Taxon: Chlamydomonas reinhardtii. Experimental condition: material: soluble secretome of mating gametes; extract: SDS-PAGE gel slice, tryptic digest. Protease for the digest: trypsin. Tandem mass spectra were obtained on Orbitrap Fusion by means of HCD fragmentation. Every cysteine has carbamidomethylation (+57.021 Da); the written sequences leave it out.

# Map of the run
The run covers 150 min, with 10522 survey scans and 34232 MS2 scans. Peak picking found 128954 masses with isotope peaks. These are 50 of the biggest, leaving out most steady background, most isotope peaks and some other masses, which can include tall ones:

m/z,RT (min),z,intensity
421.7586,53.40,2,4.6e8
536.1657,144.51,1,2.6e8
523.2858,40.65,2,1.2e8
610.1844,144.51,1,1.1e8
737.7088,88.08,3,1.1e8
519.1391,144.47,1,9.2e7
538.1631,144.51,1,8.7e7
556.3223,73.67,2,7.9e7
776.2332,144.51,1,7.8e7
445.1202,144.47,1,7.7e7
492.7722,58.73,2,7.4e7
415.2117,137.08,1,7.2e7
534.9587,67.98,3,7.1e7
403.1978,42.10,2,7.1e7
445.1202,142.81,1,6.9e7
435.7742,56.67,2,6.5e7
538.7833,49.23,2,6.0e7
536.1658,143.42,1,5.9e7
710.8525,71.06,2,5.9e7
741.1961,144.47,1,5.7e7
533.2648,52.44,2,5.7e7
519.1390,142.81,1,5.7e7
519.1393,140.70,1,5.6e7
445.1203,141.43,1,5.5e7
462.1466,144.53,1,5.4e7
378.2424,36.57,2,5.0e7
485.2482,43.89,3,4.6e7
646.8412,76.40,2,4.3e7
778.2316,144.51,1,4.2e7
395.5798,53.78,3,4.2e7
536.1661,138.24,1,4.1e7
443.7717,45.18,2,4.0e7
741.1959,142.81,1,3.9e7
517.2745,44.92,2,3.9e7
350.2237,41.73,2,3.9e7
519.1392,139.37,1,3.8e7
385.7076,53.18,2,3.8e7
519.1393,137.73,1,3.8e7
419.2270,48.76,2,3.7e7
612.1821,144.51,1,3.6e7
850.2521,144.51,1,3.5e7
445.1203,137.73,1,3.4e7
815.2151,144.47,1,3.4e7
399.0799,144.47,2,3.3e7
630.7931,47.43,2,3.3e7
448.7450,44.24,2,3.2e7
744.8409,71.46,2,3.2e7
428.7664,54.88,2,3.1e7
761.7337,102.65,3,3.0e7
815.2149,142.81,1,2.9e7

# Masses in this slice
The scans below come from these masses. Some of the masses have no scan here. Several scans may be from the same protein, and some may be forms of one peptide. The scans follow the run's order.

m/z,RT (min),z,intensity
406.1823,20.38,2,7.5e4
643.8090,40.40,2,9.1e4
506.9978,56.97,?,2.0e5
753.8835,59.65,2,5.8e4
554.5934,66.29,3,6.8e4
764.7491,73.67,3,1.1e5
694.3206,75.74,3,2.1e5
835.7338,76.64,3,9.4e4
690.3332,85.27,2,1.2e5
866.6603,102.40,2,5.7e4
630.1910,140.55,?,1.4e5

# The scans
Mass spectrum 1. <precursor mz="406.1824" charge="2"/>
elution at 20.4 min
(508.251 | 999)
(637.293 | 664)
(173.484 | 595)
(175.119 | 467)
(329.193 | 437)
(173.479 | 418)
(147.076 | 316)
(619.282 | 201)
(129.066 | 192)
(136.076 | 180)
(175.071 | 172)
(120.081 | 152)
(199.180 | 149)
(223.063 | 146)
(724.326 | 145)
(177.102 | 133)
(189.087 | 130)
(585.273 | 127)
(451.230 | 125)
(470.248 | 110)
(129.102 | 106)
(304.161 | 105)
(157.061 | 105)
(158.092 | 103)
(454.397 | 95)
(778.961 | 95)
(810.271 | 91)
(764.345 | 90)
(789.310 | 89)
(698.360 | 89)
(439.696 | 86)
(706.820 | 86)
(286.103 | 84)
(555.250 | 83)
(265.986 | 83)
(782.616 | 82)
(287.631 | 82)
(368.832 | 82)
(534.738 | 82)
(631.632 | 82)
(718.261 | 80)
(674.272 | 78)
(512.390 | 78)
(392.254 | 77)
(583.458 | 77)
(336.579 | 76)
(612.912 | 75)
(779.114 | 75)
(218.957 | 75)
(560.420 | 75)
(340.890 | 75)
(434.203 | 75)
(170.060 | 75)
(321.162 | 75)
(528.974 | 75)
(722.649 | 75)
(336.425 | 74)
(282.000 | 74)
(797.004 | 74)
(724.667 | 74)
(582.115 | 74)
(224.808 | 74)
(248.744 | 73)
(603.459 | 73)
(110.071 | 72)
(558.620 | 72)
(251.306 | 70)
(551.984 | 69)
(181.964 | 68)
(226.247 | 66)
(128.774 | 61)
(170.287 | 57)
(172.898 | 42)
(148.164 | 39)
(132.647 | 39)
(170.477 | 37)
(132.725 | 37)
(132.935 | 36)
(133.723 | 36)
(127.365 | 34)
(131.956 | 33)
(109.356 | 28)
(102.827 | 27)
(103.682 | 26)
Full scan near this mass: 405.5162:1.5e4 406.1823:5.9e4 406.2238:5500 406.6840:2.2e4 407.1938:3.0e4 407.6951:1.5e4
Call: SSEGFER
Chance of being right: 99%
Labelled peaks:
m/z 120.08: immonium F
m/z 147.08: a2
m/z 157.06: b2-H2O
m/z 158.09: y1-NH3
m/z 175.07: b2
m/z 175.12: y1
m/z 286.10: b3-H2O
m/z 304.16: y2
m/z 434.20: y3-NH3
m/z 451.23: y3
m/z 508.25: y4
m/z 619.28: y5-H2O
m/z 637.29: y5
m/z 724.33: y6

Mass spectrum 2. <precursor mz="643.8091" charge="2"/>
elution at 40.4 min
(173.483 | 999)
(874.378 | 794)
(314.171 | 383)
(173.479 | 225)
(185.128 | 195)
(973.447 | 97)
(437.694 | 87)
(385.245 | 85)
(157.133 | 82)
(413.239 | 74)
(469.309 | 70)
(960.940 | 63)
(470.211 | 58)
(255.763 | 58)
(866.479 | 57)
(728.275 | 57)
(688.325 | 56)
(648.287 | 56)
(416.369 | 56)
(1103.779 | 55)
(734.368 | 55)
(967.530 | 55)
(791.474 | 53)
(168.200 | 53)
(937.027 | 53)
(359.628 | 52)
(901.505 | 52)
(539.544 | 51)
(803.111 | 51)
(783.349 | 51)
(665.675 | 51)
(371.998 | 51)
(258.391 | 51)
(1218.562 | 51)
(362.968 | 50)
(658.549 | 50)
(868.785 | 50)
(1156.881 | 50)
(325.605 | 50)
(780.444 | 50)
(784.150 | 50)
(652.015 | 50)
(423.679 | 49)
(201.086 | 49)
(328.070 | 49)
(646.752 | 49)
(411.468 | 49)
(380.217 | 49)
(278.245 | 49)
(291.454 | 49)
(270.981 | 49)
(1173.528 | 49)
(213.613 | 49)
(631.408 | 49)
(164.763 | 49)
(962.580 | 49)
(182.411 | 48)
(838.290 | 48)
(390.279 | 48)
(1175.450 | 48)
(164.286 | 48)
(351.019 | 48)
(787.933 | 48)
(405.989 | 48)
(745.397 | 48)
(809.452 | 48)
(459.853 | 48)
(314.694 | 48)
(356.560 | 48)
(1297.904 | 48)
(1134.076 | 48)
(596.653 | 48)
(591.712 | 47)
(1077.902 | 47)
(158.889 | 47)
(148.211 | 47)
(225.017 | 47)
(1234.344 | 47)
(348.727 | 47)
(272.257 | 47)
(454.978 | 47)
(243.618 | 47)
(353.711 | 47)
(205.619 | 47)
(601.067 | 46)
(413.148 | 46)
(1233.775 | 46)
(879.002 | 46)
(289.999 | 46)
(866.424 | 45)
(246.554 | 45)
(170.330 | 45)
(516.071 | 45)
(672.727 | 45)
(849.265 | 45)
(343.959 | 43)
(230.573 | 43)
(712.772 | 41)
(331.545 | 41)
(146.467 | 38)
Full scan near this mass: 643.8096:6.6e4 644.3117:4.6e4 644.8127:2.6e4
Call: LAEVPEEGAEDK
Chance of being right: 90%
Labelled peaks:
m/z 157.13: a2
m/z 185.13: b2
m/z 314.17: b3
m/z 385.25: a4
m/z 413.24: b4
m/z 437.69: y8++
m/z 648.29: y6
m/z 874.38: y8
m/z 973.45: y9
m/z 1173.53: y11

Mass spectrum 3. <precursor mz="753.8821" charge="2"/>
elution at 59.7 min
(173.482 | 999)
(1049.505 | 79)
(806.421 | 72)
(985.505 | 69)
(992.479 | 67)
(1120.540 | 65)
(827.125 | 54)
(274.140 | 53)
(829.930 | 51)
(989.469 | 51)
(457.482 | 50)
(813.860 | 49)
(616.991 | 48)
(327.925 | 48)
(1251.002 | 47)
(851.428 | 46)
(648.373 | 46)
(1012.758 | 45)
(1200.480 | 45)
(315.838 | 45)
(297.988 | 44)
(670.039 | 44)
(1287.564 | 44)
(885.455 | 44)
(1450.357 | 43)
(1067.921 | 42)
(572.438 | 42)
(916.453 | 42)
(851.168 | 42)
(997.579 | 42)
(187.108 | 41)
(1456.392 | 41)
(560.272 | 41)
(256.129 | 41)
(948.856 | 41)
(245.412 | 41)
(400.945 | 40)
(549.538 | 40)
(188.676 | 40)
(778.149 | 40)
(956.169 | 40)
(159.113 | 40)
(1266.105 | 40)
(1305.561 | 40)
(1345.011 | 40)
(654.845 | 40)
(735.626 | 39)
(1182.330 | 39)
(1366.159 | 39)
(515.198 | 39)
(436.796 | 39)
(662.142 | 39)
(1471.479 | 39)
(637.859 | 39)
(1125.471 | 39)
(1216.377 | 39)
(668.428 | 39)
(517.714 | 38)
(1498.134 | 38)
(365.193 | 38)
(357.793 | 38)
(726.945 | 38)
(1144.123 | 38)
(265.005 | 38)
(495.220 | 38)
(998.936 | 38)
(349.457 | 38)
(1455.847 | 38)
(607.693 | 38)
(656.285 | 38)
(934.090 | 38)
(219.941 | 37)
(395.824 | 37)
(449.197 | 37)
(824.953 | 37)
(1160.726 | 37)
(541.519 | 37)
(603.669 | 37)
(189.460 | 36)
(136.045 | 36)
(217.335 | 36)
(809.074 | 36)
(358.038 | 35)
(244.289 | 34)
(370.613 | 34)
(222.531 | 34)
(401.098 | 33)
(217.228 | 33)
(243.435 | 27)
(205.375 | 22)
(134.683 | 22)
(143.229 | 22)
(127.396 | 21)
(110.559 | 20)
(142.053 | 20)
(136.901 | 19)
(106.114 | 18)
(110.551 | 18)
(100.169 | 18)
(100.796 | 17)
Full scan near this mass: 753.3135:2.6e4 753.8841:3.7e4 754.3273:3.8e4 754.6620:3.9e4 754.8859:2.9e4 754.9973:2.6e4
Call: SVSLAGGEGAM(+15.99)ATALR
Chance of being right: 90%
Labelled peaks:
m/z 159.11: a2
m/z 187.11: b2
m/z 256.13: b3-H2O
m/z 274.14: b3
m/z 806.42: y8
m/z 985.51: y11-CH4SO
m/z 992.48: y10
m/z 1049.51: y11
m/z 1120.54: y12

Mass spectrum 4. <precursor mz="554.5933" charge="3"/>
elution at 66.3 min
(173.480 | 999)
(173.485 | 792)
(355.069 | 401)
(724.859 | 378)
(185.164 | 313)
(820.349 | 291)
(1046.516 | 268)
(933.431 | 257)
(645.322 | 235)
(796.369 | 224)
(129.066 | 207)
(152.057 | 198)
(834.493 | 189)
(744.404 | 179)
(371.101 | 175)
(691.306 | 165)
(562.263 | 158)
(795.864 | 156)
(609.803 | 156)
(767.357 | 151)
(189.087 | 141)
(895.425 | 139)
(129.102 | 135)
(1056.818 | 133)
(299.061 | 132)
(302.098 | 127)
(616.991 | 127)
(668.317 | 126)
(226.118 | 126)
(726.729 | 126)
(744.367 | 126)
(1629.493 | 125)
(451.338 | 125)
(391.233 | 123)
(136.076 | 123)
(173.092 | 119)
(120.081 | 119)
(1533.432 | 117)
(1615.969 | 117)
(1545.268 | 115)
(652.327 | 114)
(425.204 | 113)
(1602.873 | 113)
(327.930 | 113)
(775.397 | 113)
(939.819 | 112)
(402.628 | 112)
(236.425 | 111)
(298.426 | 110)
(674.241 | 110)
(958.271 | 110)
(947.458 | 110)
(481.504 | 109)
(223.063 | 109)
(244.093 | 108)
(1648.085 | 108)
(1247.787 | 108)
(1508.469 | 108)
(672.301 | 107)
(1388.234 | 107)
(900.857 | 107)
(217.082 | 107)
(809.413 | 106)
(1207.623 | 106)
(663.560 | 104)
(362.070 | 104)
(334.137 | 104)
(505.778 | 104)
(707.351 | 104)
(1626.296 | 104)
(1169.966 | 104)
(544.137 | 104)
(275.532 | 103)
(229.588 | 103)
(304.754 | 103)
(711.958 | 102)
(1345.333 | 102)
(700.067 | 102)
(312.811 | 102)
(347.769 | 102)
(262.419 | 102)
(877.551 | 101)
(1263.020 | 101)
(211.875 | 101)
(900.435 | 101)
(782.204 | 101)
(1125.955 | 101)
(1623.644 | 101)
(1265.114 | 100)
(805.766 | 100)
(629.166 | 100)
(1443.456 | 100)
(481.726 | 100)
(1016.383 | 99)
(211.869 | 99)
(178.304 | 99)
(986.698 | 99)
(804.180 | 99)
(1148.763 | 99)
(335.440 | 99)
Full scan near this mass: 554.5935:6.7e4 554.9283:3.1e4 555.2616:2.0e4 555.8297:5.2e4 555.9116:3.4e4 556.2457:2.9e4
Call: AGDEATALIEEHYDK
Chance of being right: 99%
Labelled peaks:
m/z 129.07: b2
m/z 129.10: y1-H2O
m/z 136.08: immonium Y
m/z 244.09: b3
m/z 425.20: y3
m/z 562.26: y4
m/z 609.80: y10++
m/z 645.32: y11++
m/z 691.31: y5
m/z 767.36: y13++
m/z 795.86: y14++
m/z 796.37: y14++ M+1
m/z 820.35: y6
m/z 933.43: y7
m/z 1046.52: y8

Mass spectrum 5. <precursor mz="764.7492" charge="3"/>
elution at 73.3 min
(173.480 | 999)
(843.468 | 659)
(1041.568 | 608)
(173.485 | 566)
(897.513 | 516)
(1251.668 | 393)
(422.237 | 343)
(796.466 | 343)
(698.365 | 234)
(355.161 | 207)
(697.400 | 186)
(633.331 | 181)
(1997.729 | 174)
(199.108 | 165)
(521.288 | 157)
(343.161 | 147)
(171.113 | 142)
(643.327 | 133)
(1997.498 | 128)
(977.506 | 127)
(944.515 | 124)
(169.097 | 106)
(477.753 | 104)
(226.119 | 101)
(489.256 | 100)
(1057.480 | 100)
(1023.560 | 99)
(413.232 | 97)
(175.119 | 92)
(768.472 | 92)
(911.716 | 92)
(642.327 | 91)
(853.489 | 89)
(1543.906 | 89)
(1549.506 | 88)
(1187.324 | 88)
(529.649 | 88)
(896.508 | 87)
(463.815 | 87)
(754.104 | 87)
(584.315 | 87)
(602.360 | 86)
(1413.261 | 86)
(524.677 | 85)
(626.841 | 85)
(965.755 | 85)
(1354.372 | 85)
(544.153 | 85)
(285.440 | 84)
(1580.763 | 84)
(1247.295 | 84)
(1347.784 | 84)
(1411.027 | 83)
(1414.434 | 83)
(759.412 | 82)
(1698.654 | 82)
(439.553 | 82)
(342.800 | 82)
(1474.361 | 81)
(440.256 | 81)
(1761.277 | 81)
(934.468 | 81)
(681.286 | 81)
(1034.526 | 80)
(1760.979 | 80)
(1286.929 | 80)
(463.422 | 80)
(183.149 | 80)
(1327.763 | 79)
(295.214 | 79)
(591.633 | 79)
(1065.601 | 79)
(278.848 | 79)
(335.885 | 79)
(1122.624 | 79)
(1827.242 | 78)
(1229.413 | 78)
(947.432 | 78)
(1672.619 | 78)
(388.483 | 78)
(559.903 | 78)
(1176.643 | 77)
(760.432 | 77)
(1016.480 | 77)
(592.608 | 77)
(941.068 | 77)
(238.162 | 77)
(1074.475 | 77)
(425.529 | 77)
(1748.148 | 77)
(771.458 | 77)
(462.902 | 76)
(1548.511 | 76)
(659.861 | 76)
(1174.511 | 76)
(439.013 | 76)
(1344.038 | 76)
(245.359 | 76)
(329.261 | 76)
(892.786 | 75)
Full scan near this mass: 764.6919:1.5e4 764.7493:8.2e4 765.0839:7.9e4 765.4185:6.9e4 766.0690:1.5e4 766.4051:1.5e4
Call: LRNEAIVTPAGEPTPLTAASGAR
Chance of being right: 99%
Labelled peaks:
m/z 175.12: y1
m/z 226.12: int. PAG
m/z 355.16: int. PAGE
m/z 413.23: y9-H2O++
m/z 422.24: y9++
m/z 440.26: b8-H2O++
m/z 521.29: y11++
m/z 584.32: b5
m/z 633.33: y7
m/z 697.40: b6
m/z 698.37: y15++
m/z 768.47: a7
m/z 796.47: b7
m/z 843.47: y9
m/z 897.51: b8
m/z 944.52: y10
m/z 1023.56: y11-H2O
m/z 1041.57: y11
m/z 1065.60: b10
m/z 1122.62: b11
m/z 1251.67: b12
Likely also present: AAAEVMDGEGAANAGPDYSIVQR, charge 3, m/z 764.69; its peaks: b4 343.16, y5 602.36, y8 977.51, y9 1034.53

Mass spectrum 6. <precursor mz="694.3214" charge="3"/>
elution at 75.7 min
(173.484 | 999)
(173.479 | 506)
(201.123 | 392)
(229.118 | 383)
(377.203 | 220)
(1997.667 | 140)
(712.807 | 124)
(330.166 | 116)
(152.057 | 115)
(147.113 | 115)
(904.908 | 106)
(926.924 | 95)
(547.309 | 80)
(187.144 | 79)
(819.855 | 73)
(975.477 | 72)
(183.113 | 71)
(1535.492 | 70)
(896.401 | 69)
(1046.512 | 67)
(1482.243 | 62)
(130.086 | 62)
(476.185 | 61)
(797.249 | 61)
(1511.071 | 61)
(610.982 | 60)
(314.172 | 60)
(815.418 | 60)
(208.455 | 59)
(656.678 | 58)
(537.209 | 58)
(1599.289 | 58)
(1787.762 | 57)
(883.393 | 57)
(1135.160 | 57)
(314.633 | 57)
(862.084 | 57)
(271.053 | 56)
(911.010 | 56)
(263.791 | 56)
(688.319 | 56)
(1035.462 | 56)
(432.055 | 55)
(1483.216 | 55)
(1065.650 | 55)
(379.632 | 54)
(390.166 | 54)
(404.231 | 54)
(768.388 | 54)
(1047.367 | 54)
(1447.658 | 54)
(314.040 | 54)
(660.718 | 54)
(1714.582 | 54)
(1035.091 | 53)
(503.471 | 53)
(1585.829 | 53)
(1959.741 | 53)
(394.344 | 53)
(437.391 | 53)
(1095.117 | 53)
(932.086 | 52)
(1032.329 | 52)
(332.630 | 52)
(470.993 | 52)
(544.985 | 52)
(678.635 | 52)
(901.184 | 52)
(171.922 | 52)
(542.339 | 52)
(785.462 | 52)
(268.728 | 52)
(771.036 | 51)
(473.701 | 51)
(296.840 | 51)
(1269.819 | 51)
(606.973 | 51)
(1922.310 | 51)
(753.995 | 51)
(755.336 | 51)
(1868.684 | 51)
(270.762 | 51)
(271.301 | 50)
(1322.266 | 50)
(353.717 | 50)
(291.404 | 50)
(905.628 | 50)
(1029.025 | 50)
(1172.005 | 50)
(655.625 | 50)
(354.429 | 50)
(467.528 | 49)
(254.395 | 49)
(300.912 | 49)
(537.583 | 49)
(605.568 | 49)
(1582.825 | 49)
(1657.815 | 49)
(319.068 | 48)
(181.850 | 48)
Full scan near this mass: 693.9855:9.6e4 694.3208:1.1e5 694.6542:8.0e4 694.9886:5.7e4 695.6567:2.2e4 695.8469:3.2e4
Call: unidentified

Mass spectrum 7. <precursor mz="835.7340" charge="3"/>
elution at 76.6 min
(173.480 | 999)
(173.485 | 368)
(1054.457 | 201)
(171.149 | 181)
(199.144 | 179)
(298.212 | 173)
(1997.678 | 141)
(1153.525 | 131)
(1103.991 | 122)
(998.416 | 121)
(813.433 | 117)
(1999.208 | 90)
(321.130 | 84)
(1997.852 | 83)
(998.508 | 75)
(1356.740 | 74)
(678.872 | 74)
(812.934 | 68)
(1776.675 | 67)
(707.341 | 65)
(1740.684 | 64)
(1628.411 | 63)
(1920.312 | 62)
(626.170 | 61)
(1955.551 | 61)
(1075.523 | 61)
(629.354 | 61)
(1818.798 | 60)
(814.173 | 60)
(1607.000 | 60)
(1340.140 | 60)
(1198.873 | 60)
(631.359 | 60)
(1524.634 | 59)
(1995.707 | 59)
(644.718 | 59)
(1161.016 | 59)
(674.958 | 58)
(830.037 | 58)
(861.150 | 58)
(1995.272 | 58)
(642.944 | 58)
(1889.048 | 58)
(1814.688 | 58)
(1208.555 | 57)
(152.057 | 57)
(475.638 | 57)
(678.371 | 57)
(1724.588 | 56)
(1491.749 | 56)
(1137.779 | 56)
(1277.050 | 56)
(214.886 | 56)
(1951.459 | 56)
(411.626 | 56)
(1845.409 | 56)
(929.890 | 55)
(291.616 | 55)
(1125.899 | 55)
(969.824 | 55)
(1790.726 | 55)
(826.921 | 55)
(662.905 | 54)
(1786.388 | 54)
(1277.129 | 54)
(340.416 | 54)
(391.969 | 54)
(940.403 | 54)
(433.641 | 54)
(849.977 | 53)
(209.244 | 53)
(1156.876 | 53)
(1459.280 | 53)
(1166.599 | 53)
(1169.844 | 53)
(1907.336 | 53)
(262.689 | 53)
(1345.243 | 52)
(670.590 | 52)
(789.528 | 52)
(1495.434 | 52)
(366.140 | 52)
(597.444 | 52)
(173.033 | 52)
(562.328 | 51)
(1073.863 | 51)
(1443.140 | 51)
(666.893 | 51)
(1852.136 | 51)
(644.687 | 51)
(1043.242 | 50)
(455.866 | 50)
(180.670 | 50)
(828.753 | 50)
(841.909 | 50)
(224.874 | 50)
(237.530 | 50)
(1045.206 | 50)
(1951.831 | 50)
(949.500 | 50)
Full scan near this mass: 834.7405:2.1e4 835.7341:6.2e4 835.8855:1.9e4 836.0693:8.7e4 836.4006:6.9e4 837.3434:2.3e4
Call: VVVVIDDEDRENEGDLIM(+15.99)NADK isolated at M+1
Chance of being right: 60%
Alternatives: none of these [40%]
Labelled peaks:
m/z 171.15: a2
m/z 199.14: b2
m/z 298.21: b3
m/z 707.34: y6
m/z 940.40: y16++
m/z 1054.46: y18++
m/z 1103.99: y19++
m/z 1153.53: y20++

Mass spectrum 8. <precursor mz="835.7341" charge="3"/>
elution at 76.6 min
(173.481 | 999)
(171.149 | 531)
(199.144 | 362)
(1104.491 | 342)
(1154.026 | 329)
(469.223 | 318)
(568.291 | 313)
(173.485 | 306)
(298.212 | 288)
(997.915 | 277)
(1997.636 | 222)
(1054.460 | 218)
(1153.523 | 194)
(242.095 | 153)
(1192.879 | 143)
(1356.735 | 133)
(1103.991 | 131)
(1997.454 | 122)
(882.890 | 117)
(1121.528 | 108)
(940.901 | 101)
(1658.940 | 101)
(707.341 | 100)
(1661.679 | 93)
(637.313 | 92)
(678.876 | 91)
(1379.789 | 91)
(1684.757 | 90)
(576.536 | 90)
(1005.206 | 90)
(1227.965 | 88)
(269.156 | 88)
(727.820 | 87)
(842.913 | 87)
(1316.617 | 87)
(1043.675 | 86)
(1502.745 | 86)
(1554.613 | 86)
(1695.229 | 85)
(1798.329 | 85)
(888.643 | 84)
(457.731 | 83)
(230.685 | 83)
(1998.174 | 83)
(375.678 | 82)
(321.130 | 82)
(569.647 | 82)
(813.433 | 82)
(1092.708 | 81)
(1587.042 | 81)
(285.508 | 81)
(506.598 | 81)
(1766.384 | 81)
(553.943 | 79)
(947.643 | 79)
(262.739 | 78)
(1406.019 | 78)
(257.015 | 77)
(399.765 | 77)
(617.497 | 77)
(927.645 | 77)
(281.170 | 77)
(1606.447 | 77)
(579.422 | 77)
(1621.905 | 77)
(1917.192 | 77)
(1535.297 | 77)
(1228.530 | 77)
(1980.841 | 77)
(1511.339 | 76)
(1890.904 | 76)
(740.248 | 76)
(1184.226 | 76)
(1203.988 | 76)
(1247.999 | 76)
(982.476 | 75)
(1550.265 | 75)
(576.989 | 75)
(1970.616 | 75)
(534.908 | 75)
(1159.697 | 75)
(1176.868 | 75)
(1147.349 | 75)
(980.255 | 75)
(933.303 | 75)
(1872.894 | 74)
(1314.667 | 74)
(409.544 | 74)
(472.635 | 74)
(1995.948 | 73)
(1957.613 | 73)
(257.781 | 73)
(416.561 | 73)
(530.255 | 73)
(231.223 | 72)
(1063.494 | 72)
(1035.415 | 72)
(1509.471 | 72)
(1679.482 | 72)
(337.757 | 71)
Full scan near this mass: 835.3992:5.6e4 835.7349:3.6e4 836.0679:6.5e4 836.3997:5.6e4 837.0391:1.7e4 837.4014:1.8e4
Call: VVVVIDDEDRENEGDLIM(+15.99)NADK isolated at M+1
Chance of being right: 90%
Labelled peaks:
m/z 171.15: a2
m/z 199.14: b2
m/z 298.21: b3
m/z 530.26: y5-CH4SO
m/z 707.34: y6
m/z 882.89: y15++
m/z 997.92: y17++
m/z 1054.46: y18++
m/z 1103.99: y19++
m/z 1104.49: y10-NH3
m/z 1121.53: y10
m/z 1153.52: y20++
m/z 1154.03: y20++ M+1
m/z 1684.76: b15

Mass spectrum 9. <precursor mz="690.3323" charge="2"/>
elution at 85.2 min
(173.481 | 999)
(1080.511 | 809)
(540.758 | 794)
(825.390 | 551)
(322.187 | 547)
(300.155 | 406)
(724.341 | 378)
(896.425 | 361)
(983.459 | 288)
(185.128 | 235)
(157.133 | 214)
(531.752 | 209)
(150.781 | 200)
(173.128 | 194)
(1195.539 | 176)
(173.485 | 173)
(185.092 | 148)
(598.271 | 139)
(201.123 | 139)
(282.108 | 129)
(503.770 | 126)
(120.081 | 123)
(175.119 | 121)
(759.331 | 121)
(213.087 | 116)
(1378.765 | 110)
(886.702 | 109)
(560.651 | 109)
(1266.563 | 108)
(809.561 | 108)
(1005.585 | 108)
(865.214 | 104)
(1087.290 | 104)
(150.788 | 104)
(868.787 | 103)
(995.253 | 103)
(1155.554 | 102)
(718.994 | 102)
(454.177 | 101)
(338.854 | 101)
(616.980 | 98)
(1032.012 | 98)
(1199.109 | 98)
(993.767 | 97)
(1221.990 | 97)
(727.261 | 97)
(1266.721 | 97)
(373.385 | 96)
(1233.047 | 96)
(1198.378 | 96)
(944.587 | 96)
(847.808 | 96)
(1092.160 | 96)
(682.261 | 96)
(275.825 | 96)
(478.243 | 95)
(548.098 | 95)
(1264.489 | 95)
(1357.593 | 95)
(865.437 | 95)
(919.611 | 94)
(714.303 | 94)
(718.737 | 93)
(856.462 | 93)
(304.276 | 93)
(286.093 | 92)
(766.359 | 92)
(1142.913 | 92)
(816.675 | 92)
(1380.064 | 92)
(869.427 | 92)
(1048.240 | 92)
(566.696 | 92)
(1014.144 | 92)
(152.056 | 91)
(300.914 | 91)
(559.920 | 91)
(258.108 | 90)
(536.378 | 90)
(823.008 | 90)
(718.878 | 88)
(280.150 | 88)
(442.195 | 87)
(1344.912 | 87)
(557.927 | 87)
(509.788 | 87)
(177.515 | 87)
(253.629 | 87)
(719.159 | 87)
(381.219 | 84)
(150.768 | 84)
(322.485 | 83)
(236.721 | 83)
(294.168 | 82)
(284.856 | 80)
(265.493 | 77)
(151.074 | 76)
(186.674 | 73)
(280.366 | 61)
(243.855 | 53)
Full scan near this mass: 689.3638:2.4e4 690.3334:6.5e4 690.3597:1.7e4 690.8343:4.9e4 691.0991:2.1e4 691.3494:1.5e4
Call: LADPSATWTDFR
Chance of being right: 99%
Labelled peaks:
m/z 120.08: immonium F
m/z 157.13: a2
m/z 175.12: y1
m/z 185.13: b2
m/z 300.16: b3
m/z 322.19: y2
m/z 531.75: y9-H2O++
m/z 540.76: y9++
m/z 598.27: y10++
m/z 724.34: y5
m/z 825.39: y6
m/z 896.43: y7
m/z 983.46: y8
m/z 1080.51: y9
m/z 1195.54: y10
m/z 1266.56: y11

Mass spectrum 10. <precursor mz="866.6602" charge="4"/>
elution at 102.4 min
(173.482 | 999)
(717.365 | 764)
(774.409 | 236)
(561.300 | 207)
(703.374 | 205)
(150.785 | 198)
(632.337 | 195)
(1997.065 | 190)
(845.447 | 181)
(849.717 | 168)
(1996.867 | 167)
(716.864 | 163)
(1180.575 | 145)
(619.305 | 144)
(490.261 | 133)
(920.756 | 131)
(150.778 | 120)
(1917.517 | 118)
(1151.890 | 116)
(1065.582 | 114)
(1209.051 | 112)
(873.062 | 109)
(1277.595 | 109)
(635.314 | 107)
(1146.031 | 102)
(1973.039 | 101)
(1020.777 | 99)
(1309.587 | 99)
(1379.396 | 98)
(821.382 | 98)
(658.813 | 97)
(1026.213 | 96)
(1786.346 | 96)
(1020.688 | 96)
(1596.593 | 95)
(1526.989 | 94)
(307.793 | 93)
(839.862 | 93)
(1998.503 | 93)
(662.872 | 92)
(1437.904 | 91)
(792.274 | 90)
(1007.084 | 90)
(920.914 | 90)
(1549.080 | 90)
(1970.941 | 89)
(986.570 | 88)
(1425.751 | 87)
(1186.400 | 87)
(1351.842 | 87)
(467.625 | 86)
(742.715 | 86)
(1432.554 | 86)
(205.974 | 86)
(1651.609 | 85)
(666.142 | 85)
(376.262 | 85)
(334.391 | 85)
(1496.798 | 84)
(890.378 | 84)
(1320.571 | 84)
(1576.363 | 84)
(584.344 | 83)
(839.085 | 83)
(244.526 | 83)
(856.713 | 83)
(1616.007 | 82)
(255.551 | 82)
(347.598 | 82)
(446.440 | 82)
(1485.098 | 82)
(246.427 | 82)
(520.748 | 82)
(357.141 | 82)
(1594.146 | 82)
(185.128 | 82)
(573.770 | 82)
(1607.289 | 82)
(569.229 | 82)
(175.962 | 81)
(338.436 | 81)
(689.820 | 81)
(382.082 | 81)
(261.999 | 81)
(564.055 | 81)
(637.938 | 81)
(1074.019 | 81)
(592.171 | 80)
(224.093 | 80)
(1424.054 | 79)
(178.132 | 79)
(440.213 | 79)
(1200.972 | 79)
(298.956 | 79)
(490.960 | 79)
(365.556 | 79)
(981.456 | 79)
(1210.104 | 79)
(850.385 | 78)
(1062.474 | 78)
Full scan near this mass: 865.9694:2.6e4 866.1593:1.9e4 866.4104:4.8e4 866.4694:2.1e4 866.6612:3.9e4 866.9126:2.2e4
Call: AGDEATALIEEHYDKLCTGEAAAEAAAAAAAGGTGK isolated at M+2
Chance of being right: 60%
Alternatives: none of these [40%]
Labelled peaks:
m/z 490.26: y6
m/z 561.30: y7
m/z 632.34: y8
m/z 703.37: y9
m/z 774.41: y10
m/z 845.45: y11
m/z 873.06: b25+++
m/z 1209.05: b23++

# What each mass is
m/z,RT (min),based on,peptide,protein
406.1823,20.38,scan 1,SSEGFER,THUMP domain-containing protein (A0A2K3CYK3)
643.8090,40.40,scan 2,LAEVPEEGAEDK,THUMP domain-containing protein (A0A2K3CYK3)
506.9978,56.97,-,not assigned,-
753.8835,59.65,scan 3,SVSLAGGEGAM(+15.99)ATALR,"3,4-dihydroxy-2-butanone-4-phosphate synthase (A0A2K3CXZ7)"
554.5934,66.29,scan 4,AGDEATALIEEHYDK,THUMP domain-containing protein (A0A2K3CYK3)
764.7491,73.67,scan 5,LRNEAIVTPAGEPTPLTAASGAR,"3,4-dihydroxy-2-butanone-4-phosphate synthase (A0A2K3CXZ7)"
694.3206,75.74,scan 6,not assigned,-
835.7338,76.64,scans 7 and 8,VVVVIDDEDRENEGDLIM(+15.99)NADK isolated at M+1,"3,4-dihydroxy-2-butanone-4-phosphate synthase (A0A2K3CXZ7)"
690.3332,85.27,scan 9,LADPSATWTDFR,"3,4-dihydroxy-2-butanone-4-phosphate synthase (A0A2K3CXZ7)"
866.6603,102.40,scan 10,AGDEATALIEEHYDKLCTGEAAAEAAAAAAAGGTGK isolated at M+2 (uncertain),"THUMP domain-containing protein (A0A2K3CYK3), if the peptide is right"
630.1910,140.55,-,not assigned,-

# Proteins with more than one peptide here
- Scans 1, 2 and 4: 3 peptides of THUMP domain-containing protein (CHLRE_14g629550v5, A0A2K3CYK3). These scans cover residues 75-89, 279-285 and 340-351 of its 388 residues. Scan 10 may belong here too.
- Scans 3, 5, 8 and 9: 4 peptides of 3,4-dihydroxy-2-butanone-4-phosphate synthase (CHLRE_14g620350v5, A0A2K3CXZ7). These scans cover residues 99-120, 194-205, 284-306 and 442-457 of its 502 residues. Scan 7 may belong here too.